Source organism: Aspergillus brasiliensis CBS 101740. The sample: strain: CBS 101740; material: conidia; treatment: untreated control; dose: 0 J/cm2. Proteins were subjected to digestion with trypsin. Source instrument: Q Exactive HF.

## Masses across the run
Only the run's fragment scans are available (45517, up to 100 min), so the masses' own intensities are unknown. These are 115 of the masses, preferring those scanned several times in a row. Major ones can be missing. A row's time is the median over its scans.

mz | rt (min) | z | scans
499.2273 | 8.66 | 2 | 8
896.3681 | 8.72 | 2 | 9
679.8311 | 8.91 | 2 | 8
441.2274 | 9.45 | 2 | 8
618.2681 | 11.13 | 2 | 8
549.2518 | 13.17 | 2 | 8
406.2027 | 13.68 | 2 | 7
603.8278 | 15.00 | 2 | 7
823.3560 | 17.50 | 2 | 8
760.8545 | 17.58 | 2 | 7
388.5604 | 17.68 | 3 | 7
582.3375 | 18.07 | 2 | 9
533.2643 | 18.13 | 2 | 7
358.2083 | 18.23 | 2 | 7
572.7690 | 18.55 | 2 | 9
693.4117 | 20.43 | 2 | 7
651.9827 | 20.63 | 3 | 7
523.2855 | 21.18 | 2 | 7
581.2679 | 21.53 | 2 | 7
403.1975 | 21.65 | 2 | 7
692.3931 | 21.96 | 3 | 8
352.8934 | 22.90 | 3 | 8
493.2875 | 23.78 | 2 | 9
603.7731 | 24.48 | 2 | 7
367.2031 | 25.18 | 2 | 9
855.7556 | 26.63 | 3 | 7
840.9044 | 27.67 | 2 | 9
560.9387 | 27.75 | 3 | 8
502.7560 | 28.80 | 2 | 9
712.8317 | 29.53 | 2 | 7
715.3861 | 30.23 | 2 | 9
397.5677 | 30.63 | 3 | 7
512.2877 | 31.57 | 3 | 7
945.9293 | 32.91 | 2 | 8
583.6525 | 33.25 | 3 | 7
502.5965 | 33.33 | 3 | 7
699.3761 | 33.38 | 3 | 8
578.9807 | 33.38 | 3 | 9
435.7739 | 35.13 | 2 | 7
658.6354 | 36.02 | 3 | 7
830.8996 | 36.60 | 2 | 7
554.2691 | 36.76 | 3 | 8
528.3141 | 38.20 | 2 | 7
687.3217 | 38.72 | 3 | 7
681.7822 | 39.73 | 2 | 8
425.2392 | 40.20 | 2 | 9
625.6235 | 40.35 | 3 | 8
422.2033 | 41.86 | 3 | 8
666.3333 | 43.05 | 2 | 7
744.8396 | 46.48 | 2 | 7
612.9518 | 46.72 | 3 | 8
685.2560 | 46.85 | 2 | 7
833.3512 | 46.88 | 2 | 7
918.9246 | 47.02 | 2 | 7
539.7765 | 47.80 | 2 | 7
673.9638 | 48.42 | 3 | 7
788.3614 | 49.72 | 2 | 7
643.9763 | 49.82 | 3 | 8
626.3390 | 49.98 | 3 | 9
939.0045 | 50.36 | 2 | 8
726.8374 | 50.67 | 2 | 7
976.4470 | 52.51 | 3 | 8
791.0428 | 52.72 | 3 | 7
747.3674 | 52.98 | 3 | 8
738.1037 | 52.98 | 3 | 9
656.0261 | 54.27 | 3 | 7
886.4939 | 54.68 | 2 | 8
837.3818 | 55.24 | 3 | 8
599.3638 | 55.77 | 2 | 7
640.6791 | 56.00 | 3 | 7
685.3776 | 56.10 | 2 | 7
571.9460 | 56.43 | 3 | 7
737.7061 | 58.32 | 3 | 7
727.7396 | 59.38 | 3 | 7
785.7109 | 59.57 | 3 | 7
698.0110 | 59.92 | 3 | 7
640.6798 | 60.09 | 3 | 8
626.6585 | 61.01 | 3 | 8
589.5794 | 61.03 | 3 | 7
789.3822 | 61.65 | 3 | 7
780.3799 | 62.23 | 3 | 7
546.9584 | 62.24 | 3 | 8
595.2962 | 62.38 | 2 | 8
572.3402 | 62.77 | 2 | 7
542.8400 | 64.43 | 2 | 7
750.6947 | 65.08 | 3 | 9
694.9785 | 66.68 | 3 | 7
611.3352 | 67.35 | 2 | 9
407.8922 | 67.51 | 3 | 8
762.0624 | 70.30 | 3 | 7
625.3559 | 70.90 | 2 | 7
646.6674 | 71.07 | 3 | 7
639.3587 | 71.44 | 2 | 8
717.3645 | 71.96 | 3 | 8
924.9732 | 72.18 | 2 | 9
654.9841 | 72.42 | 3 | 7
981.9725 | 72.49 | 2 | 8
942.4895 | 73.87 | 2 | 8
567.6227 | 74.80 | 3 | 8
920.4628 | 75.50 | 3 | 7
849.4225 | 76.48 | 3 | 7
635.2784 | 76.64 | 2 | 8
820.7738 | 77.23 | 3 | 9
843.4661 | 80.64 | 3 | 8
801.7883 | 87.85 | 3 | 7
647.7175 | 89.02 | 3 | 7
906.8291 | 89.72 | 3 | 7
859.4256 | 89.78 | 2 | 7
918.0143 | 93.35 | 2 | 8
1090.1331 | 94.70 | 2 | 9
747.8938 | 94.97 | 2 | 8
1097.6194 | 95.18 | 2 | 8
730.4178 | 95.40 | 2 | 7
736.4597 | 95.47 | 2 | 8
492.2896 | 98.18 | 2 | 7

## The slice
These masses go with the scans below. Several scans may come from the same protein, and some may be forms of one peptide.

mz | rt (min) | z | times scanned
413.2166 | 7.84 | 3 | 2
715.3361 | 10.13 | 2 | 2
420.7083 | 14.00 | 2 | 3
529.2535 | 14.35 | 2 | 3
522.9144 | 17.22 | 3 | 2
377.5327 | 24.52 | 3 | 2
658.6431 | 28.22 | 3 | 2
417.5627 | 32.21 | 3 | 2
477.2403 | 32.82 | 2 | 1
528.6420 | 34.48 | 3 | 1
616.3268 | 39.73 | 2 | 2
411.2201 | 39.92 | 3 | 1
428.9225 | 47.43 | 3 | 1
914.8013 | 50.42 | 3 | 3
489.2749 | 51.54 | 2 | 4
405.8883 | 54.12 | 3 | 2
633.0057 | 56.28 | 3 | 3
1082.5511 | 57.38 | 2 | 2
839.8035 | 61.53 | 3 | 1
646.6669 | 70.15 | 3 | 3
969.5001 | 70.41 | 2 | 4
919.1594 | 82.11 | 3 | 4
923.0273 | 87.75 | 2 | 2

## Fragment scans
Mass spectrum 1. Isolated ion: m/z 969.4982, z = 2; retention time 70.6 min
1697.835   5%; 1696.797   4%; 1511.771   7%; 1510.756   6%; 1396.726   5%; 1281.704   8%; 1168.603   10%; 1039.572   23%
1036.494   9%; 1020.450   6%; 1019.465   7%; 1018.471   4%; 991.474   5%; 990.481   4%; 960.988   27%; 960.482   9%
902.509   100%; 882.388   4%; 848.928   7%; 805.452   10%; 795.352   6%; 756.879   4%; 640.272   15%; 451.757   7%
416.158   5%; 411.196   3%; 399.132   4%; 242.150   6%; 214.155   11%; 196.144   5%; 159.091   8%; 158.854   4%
Interpretation: QLWNDLEHPPISYLGR, secure
Marked peaks: imm(W) at 159.091; a2 at 214.155; b2 at 242.150; b3-NH3 at 411.196; internal WND at 416.158; y8^2 at 451.757; b5-NH3 at 640.272; y7 at 805.452; y14^2 at 848.928; b7-NH3 at 882.388; y8 at 902.509; prec-H2O^2 at 960.482; prec-NH3^2 at 960.988; b8-H2O at 1018.471; b8-NH3 at 1019.465; b8 at 1036.494; y9 at 1039.572; y10 at 1168.603; y11 at 1281.704; y12 at 1396.726; y13 at 1510.756; y13 iso1 at 1511.771

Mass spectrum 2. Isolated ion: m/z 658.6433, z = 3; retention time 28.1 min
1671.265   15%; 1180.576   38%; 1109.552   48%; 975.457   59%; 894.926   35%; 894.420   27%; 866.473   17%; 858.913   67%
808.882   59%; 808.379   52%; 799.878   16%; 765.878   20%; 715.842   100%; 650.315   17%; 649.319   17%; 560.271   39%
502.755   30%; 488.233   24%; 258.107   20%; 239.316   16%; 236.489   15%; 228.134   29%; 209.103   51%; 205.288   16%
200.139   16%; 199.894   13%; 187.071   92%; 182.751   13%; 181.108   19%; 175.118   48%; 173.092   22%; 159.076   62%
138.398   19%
Interpretation: DAATGQPVDDRHYIMER, probable
Marked peaks: a2 at 159.076; internal AT at 173.092; y1 at 175.118; b2 at 187.071; y3-H2O^2 at 209.103; b3 at 258.107; y7^2 at 502.755; y8^2 at 560.271; y11^2 at 715.842; y13-NH3^2 at 799.878; y13^2 at 808.379; y13^2 iso1 at 808.882; y14^2 at 858.913; y15^2 at 894.420; y15^2 iso1 at 894.926

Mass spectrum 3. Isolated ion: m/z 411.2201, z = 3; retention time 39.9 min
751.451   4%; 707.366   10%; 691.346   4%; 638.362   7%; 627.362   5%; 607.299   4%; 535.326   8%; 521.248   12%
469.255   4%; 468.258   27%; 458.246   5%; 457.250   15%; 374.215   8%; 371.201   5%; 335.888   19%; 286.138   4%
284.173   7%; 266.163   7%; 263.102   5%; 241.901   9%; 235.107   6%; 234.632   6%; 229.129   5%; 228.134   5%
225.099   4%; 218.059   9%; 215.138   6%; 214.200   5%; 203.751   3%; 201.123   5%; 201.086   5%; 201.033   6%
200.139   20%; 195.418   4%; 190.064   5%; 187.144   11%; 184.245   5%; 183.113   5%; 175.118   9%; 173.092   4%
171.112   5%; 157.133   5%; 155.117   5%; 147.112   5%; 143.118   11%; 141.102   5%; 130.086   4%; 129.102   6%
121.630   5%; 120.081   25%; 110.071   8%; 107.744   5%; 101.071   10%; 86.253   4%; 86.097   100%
Interpretation: NIEALGIM[Oxidation]QAR, secure
Marked peaks: imm(L/I) at 86.097; imm(Q) at 101.071; y1 at 175.118; a2 at 200.139; b2 at 228.134; y2-NH3 at 229.129; y3 at 374.215; y4-CH4SO at 457.250; y4 at 521.248

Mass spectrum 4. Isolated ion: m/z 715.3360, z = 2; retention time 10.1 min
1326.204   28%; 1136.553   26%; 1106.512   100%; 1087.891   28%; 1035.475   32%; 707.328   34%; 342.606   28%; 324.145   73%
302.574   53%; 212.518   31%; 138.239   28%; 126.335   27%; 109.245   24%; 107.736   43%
Interpretation: WHAC[Carbamidomethyl]ISQRDEK, uncertain
Marked peaks: b2 at 324.145; y8 at 1035.475; y9 at 1106.512

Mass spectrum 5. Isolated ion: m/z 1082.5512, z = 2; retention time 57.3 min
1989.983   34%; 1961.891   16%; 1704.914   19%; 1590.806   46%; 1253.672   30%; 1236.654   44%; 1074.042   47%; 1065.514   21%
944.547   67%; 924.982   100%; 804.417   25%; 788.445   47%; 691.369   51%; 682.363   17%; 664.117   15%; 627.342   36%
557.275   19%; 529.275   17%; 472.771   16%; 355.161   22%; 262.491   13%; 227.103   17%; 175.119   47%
Interpretation: WEAGLPEQPPDRPFAGLQR, probable
Marked peaks: y1 at 175.119; internal PE at 227.103; internal PEQ at 355.161; a5 at 529.275; b5 at 557.275; y11^2 at 627.342; y12-H2O^2 at 682.363; y12^2 at 691.369; y7 at 788.445; y14^2 at 804.417; y17^2 at 924.982; y8 at 944.547; prec-NH3^2 at 1074.042; y11-NH3 at 1236.654; y11 at 1253.672; y14-NH3 at 1590.806; b18 at 1989.983

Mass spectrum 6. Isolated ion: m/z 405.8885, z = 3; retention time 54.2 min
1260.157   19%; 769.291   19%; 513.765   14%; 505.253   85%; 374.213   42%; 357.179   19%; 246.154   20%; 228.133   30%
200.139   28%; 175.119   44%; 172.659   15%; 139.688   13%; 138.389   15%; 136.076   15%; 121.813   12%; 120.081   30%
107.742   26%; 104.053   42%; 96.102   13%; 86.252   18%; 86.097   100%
Against scan 3, the neutral mass is about 15.99 Da lighter. Recurring here: that scan's b2, y1 and y3. Moved by the same mass: that scan's y4 to 505.253.
Interpretation: NIEALGIMQAR, secure
Marked peaks: imm(L/I) at 86.097; imm(M) at 104.053; y1 at 175.119; a2 at 200.139; b2 at 228.133; y2 at 246.154; b3 at 357.179; y3 at 374.213; y4 at 505.253

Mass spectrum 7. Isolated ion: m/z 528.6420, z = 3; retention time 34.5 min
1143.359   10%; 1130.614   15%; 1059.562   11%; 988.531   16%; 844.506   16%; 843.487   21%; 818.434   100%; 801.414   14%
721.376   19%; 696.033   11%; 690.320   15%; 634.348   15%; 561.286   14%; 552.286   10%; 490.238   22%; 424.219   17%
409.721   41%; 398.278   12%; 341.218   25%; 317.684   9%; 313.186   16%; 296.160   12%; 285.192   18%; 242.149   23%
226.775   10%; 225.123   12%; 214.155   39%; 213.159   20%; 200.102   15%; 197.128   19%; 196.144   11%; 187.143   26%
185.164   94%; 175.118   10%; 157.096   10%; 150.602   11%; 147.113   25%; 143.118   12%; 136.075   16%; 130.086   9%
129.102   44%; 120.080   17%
Interpretation: VIQIAAGLPSTSKNGK, secure
Marked peaks: y1-H2O at 129.102; y1-NH3 at 130.086; y1 at 147.113; a2 at 185.164; internal AAG at 200.102; b2 at 213.159; internal IQ-CO at 214.155; internal IQ at 242.149; internal QIA at 313.186; y6^2 at 317.684; b3 at 341.218; y8^2 at 409.721; y6 at 634.348; y7 at 721.376; y8-NH3 at 801.414; y8 at 818.434; y10 at 988.531; y11 at 1059.562; y12 at 1130.614

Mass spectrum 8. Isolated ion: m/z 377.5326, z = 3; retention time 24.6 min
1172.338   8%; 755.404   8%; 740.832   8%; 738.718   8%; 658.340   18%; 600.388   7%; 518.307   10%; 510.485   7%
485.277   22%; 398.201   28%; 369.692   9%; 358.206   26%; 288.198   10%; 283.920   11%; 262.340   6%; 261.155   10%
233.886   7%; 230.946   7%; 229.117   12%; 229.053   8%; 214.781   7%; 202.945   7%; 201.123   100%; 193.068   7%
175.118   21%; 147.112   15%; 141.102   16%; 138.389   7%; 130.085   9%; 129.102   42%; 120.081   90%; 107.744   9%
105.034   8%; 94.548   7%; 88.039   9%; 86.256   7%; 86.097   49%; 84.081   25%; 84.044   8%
Interpretation: DLFPGKDPNK, secure
Marked peaks: imm(K-NH3) at 84.081; imm(L/I) at 86.097; a1 at 88.039; imm(F) at 120.081; y1-H2O at 129.102; y1-NH3 at 130.085; y1 at 147.112; a2 at 201.123; b2 at 229.117; y2 at 261.155; y3 at 358.206; y7-NH3^2 at 369.692; internal PGKD at 398.201; y7 at 755.404

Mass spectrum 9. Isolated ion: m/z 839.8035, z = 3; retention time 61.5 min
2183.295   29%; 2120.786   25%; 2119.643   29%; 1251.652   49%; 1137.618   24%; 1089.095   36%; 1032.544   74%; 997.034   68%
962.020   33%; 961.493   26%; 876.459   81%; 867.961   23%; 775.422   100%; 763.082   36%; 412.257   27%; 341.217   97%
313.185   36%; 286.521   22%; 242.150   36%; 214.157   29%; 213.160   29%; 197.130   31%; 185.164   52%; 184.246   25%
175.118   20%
Interpretation: VIQIAAGLPSTSKNGKDLTN[Deamidated]TFLK, uncertain / VIQIAAGLPSTSKN[Deamidated]GKDLTNTFLK, outside chance
Positional isomers that this scan does not fully resolve.
Marked peaks for the first candidate: a2 at 185.164; b2 at 213.160; internal IQ-CO at 214.157; internal IQ at 242.150; internal QIA at 313.185; b3 at 341.217; y14-H2O^2 at 775.422; y16-NH3^2 at 867.961; y16^2 at 876.459; y19^2 at 997.034; y20^2 at 1032.544; y21^2 at 1089.095; y10 at 1137.618; y11 at 1251.652

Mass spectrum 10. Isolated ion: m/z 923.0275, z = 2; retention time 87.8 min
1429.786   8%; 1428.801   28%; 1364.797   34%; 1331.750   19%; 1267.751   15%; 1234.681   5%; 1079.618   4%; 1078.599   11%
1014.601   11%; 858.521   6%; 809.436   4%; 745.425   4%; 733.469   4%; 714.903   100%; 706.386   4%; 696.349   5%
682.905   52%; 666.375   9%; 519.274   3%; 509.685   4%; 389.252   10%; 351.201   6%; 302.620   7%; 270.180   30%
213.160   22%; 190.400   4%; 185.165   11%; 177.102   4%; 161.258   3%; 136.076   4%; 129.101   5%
Interpretation: VLGFPPGVGVLLLM[Oxidation]FNR, secure
Marked peaks: a2 at 185.165; b2 at 213.160; b3 at 270.180; internal PPGV at 351.201; y12^2 at 666.375; y13-CH4SO^2 at 682.905; y5 at 696.349; y13-NH3^2 at 706.386; y13^2 at 714.903; y6 at 809.436; y7-CH4SO at 858.521; y9-CH4SO at 1014.601; y9 at 1078.599; y11 at 1234.681; y12-CH4SO at 1267.751; y12 at 1331.750; y13-CH4SO at 1364.797; y13 at 1428.801

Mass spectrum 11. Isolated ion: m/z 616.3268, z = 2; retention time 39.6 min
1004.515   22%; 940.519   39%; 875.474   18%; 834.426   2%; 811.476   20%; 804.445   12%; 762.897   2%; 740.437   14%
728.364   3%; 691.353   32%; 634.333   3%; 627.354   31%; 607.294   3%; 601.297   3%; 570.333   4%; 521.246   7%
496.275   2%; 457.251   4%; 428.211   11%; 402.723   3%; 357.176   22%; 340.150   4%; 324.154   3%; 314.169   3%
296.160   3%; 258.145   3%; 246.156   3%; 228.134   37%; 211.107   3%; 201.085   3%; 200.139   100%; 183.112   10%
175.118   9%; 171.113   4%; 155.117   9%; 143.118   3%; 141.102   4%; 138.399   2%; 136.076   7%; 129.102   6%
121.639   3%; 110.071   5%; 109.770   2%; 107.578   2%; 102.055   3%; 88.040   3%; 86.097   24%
The same neutral mass as scan 3, at another charge and at about the same time. Recurring here: that scan's b2, y1 and y4.
Interpretation: NIEALGIM[Oxidation]QAR, secure
Marked peaks: imm(L/I) at 86.097; imm(E) at 102.055; internal LG-CO at 143.118; internal LG at 171.113; y1 at 175.118; a2 at 200.139; internal EA at 201.085; b2-NH3 at 211.107; b2 at 228.134; y2 at 246.156; internal IEA-H2O at 296.160; internal IEA at 314.169; b3-NH3 at 340.150; b3 at 357.176; y7^2 at 402.723; b4 at 428.211; y4-CH4SO at 457.251; y4 at 521.246; y5-CH4SO at 570.333; y6-CH4SO at 627.354; y5 at 634.333; y6 at 691.353; y7-CH4SO at 740.437; y7 at 804.445; y8-CH4SO at 811.476; y8 at 875.474; y9-CH4SO at 940.519; y9 at 1004.515

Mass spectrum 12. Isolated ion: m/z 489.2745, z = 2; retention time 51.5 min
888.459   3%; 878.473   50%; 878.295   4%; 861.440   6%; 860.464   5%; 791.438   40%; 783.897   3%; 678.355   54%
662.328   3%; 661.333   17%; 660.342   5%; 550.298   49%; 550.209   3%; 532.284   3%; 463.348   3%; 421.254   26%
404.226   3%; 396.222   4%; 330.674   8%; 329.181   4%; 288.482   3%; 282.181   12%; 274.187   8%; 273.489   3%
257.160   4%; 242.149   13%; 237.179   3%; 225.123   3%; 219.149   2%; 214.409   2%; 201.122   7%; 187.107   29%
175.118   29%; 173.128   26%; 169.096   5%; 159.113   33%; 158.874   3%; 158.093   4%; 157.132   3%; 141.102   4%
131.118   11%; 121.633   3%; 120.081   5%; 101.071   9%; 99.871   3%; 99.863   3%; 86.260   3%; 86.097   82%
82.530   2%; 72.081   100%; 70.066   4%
Interpretation: VSLQEFVR, secure
Marked peaks: imm(V) at 72.081; imm(L/I) at 86.097; imm(Q) at 101.071; imm(F) at 120.081; y1-NH3 at 158.093; a2 at 159.113; b2-H2O at 169.096; internal SL-CO at 173.128; y1 at 175.118; b2 at 187.107; internal SL at 201.122; internal LQ at 242.149; y2-NH3 at 257.160; y2 at 274.187; b3-H2O at 282.181; internal SLQ at 329.181; y5-H2O^2 at 330.674; y6^2 at 396.222; y3-NH3 at 404.226; y3 at 421.254; y4-H2O at 532.284; y4 at 550.298; y5-H2O at 660.342; y5-NH3 at 661.333; y5 at 678.355; y6 at 791.438; y7-H2O at 860.464; y7-NH3 at 861.440; y7 at 878.473

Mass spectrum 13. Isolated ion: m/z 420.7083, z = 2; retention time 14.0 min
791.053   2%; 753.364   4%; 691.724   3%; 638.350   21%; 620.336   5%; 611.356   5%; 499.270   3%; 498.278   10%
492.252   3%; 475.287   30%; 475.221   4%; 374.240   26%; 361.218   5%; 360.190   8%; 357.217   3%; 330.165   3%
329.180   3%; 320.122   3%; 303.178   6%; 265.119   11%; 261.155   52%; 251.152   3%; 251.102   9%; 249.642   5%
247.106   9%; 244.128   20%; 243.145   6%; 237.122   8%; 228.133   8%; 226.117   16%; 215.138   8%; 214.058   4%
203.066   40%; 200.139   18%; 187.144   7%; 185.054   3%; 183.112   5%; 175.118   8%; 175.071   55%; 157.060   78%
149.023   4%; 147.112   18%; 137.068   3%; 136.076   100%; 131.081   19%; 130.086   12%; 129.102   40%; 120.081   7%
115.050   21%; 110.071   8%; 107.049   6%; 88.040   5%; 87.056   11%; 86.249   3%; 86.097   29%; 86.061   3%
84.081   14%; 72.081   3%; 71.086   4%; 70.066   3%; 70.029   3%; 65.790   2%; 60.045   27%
Interpretation: SDYTLNK, secure
Marked peaks: a1 at 60.045; imm(K-NH3) at 84.081; imm(L/I) at 86.097; imm(N) at 87.056; imm(D) at 88.040; y1-H2O at 129.102; y1-NH3 at 130.086; imm(Y) at 136.076; y1 at 147.112; a2 at 175.071; b2-H2O at 185.054; internal TL-CO at 187.144; internal LN-CO at 200.139; b2 at 203.066; internal TL at 215.138; internal LN at 228.133; internal YT-CO at 237.122; y2-H2O at 243.145; y2-NH3 at 244.128; internal YT-H2O at 247.106; y2 at 261.155; internal YT at 265.119; internal TLN at 329.180; y3-NH3 at 357.217; y3 at 374.240; y4 at 475.287; y5-H2O at 620.336; y5 at 638.350

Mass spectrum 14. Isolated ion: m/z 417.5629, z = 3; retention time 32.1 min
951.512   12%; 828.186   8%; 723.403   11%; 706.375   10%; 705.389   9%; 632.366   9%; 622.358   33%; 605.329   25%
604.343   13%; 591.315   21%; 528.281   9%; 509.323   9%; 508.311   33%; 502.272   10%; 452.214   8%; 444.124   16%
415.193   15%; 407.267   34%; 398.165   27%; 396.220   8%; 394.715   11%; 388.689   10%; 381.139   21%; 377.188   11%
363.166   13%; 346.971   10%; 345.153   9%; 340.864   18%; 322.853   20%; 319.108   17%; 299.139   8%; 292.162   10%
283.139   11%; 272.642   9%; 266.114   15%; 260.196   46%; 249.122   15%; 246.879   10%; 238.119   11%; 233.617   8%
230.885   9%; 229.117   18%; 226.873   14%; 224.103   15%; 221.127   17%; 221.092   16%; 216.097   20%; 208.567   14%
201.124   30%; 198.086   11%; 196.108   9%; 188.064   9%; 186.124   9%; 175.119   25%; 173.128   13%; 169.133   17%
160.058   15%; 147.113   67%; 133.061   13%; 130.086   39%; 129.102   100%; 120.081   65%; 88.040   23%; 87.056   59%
Interpretation: NGKDLTNTFLK, secure
Marked peaks: a1 at 87.056; imm(D) at 88.040; imm(F) at 120.081; y1-H2O at 129.102; y1-NH3 at 130.086; y1 at 147.113; internal GK at 186.124; internal TN-H2O at 198.086; internal DL-CO at 201.124; internal TN at 216.097; internal TF-CO at 221.127; internal DL at 229.117; internal TF at 249.122; y2 at 260.196; b3-NH3 at 283.139; internal NTF-H2O at 345.153; internal NTF at 363.166; b4-NH3 at 398.165; y3 at 407.267; b4 at 415.193; y4 at 508.311; b5 at 528.281; y5-H2O at 604.343; y5-NH3 at 605.329; y5 at 622.358; y6-H2O at 705.389; y6-NH3 at 706.375; y6 at 723.403; y8 at 951.512

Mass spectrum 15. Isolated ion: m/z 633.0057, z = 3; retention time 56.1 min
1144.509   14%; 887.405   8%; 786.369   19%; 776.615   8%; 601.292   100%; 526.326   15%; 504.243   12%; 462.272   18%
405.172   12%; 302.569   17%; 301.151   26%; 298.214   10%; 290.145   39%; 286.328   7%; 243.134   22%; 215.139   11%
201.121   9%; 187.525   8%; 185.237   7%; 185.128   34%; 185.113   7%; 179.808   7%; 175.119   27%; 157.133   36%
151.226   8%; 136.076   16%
Interpretation: ALLEVVKDAATGQPVDDR, secure
Marked peaks: a2 at 157.133; y1 at 175.119; b2 at 185.128; internal LE-CO at 215.139; internal LE at 243.134; y2 at 290.145; b3 at 298.214; y5^2 at 301.151; y3 at 405.172; y4 at 504.243; b5 at 526.326; y5 at 601.292; y7 at 786.369; y8 at 887.405; y11 at 1144.509

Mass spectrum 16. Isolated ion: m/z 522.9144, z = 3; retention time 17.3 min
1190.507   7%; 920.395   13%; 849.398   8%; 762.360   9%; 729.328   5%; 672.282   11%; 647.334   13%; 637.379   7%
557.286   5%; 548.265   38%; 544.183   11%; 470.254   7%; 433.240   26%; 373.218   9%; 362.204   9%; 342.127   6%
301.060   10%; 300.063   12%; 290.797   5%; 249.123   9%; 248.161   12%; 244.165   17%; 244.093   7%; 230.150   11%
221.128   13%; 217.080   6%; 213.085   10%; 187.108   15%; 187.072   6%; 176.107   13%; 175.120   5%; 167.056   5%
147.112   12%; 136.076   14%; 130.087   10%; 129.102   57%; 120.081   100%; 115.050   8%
Interpretation: FTKPDESDVDANTK, secure
Marked peaks: imm(F) at 120.081; y1-H2O at 129.102; y1-NH3 at 130.087; y1 at 147.112; internal DA at 187.072; internal PD at 213.085; internal ES at 217.080; a2 at 221.128; y2-H2O at 230.150; y2 at 248.161; b2 at 249.123; internal PDE at 342.127; y3 at 362.204; y4 at 433.240; internal PDESD at 544.183; y5 at 548.265; y6 at 647.334; y7 at 762.360; y8 at 849.398; b8 at 920.395; y11 at 1190.507

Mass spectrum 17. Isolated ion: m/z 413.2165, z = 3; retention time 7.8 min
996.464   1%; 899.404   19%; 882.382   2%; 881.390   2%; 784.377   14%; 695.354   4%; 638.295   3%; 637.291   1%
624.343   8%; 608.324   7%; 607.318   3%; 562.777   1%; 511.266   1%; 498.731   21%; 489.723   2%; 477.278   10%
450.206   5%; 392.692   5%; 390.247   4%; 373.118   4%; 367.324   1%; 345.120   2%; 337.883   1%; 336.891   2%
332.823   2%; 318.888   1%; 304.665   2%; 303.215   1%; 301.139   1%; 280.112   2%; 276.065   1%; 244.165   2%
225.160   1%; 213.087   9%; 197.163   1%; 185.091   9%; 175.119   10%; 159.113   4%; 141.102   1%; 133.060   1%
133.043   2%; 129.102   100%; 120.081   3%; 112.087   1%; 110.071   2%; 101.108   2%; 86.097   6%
Interpretation: LKPDC[Carbamidomethyl]FSSKR, secure
Marked peaks: imm(L/I) at 86.097; imm(K) at 101.108; imm(R-NH3) at 112.087; imm(F) at 120.081; imm(C(cam)) at 133.043; y1 at 175.119; internal PD-CO at 185.091; internal PD at 213.087; b2-NH3 at 225.160; internal DC[Carbamidomethyl] at 276.065; y2 at 303.215; y8^3 at 332.823; internal PDC[Carbamidomethyl] at 373.118; y3 at 390.247; y6^2 at 392.692; y7^2 at 450.206; y4 at 477.278; y8-H2O^2 at 489.723; y8^2 at 498.731; y9^2 at 562.777; y5-NH3 at 607.318; y5 at 624.343; y6 at 784.377; y7-H2O at 881.390; y7-NH3 at 882.382; y7 at 899.404; y8 at 996.464

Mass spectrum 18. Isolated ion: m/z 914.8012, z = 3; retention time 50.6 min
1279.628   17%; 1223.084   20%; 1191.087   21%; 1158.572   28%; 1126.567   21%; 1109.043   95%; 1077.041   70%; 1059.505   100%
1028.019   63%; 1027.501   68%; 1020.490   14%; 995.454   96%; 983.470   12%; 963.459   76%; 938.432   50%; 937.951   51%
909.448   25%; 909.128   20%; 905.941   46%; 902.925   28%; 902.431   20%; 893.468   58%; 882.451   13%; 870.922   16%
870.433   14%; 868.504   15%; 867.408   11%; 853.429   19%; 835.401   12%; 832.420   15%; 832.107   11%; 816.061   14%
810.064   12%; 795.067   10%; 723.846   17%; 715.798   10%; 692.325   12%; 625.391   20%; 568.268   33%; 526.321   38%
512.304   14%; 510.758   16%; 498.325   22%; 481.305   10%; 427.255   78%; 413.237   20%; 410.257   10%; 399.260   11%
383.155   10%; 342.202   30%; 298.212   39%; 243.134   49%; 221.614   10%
Compared with scan 15, the neutral mass is about 845.39 Da heavier. Recurring here: scan 15's b3 and b5. Shifted by that mass, divided by the ion's charge: scan 15's y1 to 1020.490 (y7 here), y5^2 to 723.846 (y11^2 here).
Interpretation: ALLEVVKDAATGQPVDDRHYIM[Oxidation]ER, probable
Marked peaks: internal LE at 243.134; b3 at 298.212; internal LEV at 342.202; a4 at 399.260; b4 at 427.255; a5 at 498.325; y7^2 at 510.758; b5 at 526.321; y8^2 at 568.268; b6 at 625.391; y11^2 at 723.846; b17-NH3^2 at 853.429; b8 at 868.504; prec-CH4SO^3 at 893.468; y15^2 at 902.431; y15^2 iso1 at 902.925; y16-CH4SO^2 at 905.941; prec-NH3^3 at 909.128; y16^2 at 937.951; y17-CH4SO^2 at 963.459; y17^2 at 995.454; y7 at 1020.490; y18-CH4SO^2 at 1027.501; y18^2 at 1059.505; y19-CH4SO^2 at 1077.041; y19^2 at 1109.043; y20-CH4SO^2 at 1126.567; y20^2 at 1158.572; y21-CH4SO^2 at 1191.087; y21^2 at 1223.084; y22^2 at 1279.628

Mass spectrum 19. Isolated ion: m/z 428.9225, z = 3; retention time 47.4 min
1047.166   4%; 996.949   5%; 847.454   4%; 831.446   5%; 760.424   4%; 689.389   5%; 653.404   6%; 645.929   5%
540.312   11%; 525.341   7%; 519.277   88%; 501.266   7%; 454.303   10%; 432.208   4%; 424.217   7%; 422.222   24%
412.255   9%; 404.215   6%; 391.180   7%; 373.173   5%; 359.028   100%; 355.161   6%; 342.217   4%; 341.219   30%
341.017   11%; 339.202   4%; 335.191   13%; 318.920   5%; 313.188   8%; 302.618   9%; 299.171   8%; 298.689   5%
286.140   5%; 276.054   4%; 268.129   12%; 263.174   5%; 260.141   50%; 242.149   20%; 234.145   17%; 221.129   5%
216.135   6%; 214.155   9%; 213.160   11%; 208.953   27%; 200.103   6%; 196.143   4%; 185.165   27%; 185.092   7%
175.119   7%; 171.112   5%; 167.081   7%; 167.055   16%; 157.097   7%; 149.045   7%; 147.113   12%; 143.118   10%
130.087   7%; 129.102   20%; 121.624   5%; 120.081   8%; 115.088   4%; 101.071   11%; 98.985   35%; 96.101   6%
Against scan 7, the neutral mass is about 299.16 Da lighter. The peaks in common include scan 7's b2, b3 and y1. Moved by the same mass, divided by the ion's charge: that scan's y6 to 335.191 (y3 here), y7 to 422.222 (y4 here), y8 to 519.277 (y5 here), y8^2 to 260.141 (y5^2 here), y12 to 831.446 (y9 here).
Interpretation: VIQIAAGLPSTSK, secure
Marked peaks: imm(Q) at 101.071; y1-H2O at 129.102; y1-NH3 at 130.087; internal GL-CO at 143.118; y1 at 147.113; internal PS-CO at 157.097; internal PS-H2O at 167.081; internal GL at 171.112; internal PS at 185.092; a2 at 185.165; internal AAG at 200.103; b2 at 213.160; internal IQ-CO at 214.155; y2-H2O at 216.135; y2 at 234.145; internal IQ at 242.149; y5^2 at 260.141; internal PST-H2O at 268.129; internal PST at 286.140; internal QIA at 313.188; y3 at 335.191; internal AGLP at 339.202; b3 at 341.219; internal PSTS at 373.173; y4-H2O at 404.215; y4 at 422.222; b4 at 454.303; y5-H2O at 501.266; y5 at 519.277; b5 at 525.341; b7 at 653.404; y7 at 689.389; y8 at 760.424; y9 at 831.446

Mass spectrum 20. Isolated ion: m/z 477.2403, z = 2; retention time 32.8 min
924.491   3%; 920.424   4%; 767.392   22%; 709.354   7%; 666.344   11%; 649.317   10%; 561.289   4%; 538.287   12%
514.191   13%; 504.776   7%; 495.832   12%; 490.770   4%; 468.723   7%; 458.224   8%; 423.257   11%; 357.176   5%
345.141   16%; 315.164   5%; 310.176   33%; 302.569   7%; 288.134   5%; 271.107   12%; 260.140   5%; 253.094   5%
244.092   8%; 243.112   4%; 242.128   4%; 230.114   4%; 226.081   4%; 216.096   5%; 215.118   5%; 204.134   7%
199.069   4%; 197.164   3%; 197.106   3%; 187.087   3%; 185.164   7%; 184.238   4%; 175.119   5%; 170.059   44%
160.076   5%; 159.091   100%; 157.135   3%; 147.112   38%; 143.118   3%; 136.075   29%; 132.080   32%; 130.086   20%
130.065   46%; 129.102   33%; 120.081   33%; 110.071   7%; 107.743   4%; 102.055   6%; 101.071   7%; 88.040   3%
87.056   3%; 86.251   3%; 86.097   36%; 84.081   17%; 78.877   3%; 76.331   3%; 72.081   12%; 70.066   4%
Interpretation: WTQDLYK, secure
Marked peaks: imm(K-NH3) at 84.081; imm(L/I) at 86.097; imm(D) at 88.040; imm(Q) at 101.071; y1-H2O at 129.102; y1-NH3 at 130.086; imm(Y) at 136.075; y1 at 147.112; imm(W) at 159.091; internal QD-CO at 216.096; internal TQ at 230.114; internal QD at 244.092; a2 at 260.140; b2 at 288.134; y2 at 310.176; internal TQD at 345.141; internal QDL at 357.176; y3 at 423.257; internal TQDL at 458.224; prec-NH3^2 at 468.723; b4-NH3 at 514.191; y4 at 538.287; y5-NH3 at 649.317; y5 at 666.344; y6 at 767.392

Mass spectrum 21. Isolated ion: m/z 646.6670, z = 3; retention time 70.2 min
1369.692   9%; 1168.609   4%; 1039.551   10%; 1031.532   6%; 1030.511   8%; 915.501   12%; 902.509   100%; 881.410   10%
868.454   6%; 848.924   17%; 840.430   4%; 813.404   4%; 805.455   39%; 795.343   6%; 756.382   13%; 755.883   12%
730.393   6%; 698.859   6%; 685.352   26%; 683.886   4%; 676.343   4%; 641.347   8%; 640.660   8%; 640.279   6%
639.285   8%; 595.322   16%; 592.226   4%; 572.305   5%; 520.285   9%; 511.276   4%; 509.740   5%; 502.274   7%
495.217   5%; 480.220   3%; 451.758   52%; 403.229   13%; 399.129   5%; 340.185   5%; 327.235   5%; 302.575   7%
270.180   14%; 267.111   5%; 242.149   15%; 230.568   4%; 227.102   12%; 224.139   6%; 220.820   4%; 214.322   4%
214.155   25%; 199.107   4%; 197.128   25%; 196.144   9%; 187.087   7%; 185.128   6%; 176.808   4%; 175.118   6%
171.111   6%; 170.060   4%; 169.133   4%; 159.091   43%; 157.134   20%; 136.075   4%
Same neutral mass as scan 1, at another charge and at about the same time. Recurring here: that scan's b2, y7, y8, y8^2, y9, y10 and y14^2.
Interpretation: QLWNDLEHPPISYLGR, secure
Marked peaks: imm(Y) at 136.075; imm(W) at 159.091; internal LG at 171.111; y1 at 175.118; a2 at 214.155; b2-H2O at 224.139; b2 at 242.149; y7^2 at 403.229; y8^2 at 451.758; internal DLEH at 495.217; b8-H2O^2 at 509.740; y9-H2O^2 at 511.276; y9^2 at 520.285; y5 at 595.322; b5-H2O at 639.285; b5-NH3 at 640.279; prec-H2O^3 at 640.660; y11^2 at 641.347; y12^2 at 698.859; y13^2 at 755.883; y13^2 iso1 at 756.382; y7 at 805.455; y14^2 at 848.924; b7-H2O at 881.410; y8 at 902.509; y9 at 1039.551; y10 at 1168.609

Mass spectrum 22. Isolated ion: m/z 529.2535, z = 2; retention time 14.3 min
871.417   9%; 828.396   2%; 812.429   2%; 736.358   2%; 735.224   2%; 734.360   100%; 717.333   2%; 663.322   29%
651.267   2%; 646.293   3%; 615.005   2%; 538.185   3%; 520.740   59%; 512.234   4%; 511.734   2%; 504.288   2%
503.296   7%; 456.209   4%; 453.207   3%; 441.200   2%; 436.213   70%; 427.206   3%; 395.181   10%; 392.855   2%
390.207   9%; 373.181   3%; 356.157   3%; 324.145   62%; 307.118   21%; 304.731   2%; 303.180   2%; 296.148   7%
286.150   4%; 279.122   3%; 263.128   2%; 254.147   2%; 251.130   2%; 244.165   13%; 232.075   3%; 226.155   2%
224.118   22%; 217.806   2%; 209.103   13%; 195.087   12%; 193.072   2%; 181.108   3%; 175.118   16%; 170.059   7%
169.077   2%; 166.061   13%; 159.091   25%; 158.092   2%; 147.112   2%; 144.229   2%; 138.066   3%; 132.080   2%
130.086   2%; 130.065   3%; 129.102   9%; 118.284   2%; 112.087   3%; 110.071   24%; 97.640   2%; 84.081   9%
Interpretation: WHAC[Carbamidomethyl]ISQR, secure
Marked peaks: imm(H) at 110.071; imm(R-NH3) at 112.087; y1-NH3 at 158.092; imm(W) at 159.091; y1 at 175.118; internal HA-CO at 181.108; internal HA at 209.103; internal AC[Carbamidomethyl] at 232.075; y2-NH3 at 286.150; a2 at 296.148; y2 at 303.180; b2 at 324.145; y3-NH3 at 373.181; y3 at 390.207; b3 at 395.181; y7-H2O^2 at 427.206; y7^2 at 436.213; y4 at 503.296; prec-NH3^2 at 520.740; y5-NH3 at 646.293; y5 at 663.322; y6-NH3 at 717.333; y6 at 734.360; y7 at 871.417

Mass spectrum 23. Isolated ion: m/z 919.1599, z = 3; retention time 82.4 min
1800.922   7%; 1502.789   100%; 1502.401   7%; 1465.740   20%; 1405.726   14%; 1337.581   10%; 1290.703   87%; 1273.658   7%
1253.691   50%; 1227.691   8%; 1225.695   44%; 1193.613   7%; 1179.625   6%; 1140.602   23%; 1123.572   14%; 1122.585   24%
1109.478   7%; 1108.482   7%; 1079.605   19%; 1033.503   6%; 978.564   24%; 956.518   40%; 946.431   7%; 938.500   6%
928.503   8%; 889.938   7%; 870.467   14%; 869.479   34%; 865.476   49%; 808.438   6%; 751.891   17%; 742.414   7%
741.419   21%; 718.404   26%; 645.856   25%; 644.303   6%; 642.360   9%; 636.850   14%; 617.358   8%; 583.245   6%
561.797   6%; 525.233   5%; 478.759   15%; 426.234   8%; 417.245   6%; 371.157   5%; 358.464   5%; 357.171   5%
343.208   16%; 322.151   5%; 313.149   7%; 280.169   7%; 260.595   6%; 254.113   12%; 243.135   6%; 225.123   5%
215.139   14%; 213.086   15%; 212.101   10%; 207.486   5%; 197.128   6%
Interpretation: SVRPTTVQSPSLPDPNTLFTSLLER, secure
Marked peaks: internal TL-H2O at 197.128; internal PN at 212.101; internal PD at 213.086; internal TL at 215.139; internal LE-H2O at 225.123; internal LE at 243.135; internal QSP at 313.149; b3 at 343.208; y3 at 417.245; b8-H2O^2 at 426.234; b9^2 at 478.759; internal PDPNT at 525.233; b11-H2O^2 at 561.797; y5 at 617.358; y11-H2O^2 at 636.850; b6 at 642.360; y11^2 at 645.856; y6 at 718.404; b7 at 741.419; y13^2 at 751.891; y14^2 at 808.438; y7 at 865.476; b8 at 869.479; b9-H2O at 938.500; b9 at 956.518; y8 at 978.564; y9 at 1079.605; b11-H2O at 1122.585; b11-NH3 at 1123.572; b11 at 1140.602; a12 at 1225.695; b12 at 1253.691; y11-NH3 at 1273.658; y11 at 1290.703; y12 at 1405.726; b14 at 1465.740; y13 at 1502.789

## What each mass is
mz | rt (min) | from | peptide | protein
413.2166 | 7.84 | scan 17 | LKPDC[Carbamidomethyl]FSSKR | linoleate 8R-lipoxygenase (A0A1L9UH05)
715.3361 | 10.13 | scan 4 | WHAC[Carbamidomethyl]ISQRDEK (uncertain) | linoleate 8R-lipoxygenase (A0A1L9UH05), if the peptide is right
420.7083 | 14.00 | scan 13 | SDYTLNK | linoleate 8R-lipoxygenase (A0A1L9UH05)
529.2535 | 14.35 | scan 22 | WHAC[Carbamidomethyl]ISQR | linoleate 8R-lipoxygenase (A0A1L9UH05)
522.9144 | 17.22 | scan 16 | FTKPDESDVDANTK | linoleate 8R-lipoxygenase (A0A1L9UH05)
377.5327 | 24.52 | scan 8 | DLFPGKDPNK | linoleate 8R-lipoxygenase (A0A1L9UH05)
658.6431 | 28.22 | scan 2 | DAATGQPVDDRHYIMER | linoleate 8R-lipoxygenase (A0A1L9UH05)
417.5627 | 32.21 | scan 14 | NGKDLTNTFLK | linoleate 8R-lipoxygenase (A0A1L9UH05)
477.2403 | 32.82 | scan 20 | WTQDLYK | linoleate 8R-lipoxygenase (A0A1L9UH05)
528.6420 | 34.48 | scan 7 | VIQIAAGLPSTSKNGK | linoleate 8R-lipoxygenase (A0A1L9UH05)
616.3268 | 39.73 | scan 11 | NIEALGIM[Oxidation]QAR | linoleate 8R-lipoxygenase (A0A1L9UH05)
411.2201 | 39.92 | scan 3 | NIEALGIM[Oxidation]QAR | linoleate 8R-lipoxygenase (A0A1L9UH05)
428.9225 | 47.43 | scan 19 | VIQIAAGLPSTSK | linoleate 8R-lipoxygenase (A0A1L9UH05)
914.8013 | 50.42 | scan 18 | ALLEVVKDAATGQPVDDRHYIM[Oxidation]ER | linoleate 8R-lipoxygenase (A0A1L9UH05)
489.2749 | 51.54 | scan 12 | VSLQEFVR | linoleate 8R-lipoxygenase (A0A1L9UH05)
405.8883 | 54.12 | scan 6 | NIEALGIMQAR | linoleate 8R-lipoxygenase (A0A1L9UH05)
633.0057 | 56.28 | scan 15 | ALLEVVKDAATGQPVDDR | linoleate 8R-lipoxygenase (A0A1L9UH05)
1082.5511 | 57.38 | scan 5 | WEAGLPEQPPDRPFAGLQR | linoleate 8R-lipoxygenase (A0A1L9UH05)
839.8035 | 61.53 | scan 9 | VIQIAAGLPSTSKNGKDLTN[Deamidated]TFLK (only a guess) | linoleate 8R-lipoxygenase (A0A1L9UH05), if the peptide is right
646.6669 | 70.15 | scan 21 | QLWNDLEHPPISYLGR | linoleate 8R-lipoxygenase (A0A1L9UH05)
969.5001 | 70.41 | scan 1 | QLWNDLEHPPISYLGR | linoleate 8R-lipoxygenase (A0A1L9UH05)
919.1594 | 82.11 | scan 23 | SVRPTTVQSPSLPDPNTLFTSLLER | linoleate 8R-lipoxygenase (A0A1L9UH05)
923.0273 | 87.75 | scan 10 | VLGFPPGVGVLLLM[Oxidation]FNR | linoleate 8R-lipoxygenase (A0A1L9UH05)

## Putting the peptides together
- Scans 1, 2, 3, 5, 6, 7, 8, 10, 11, 12, 13, 14, 15, 16, 17, 18, 19, 20, 21, 22 and 23: 18 peptides of linoleate 8R-lipoxygenase (ASPBRDRAFT_127895, A0A1L9UH05). These scans cover residues 63-126, 155-179, 210-216, 245-271, 289-302, 377-384, 388-412, 417-435 and 472-482 of its 1081 residues. Scans 4 and 9 may belong here too.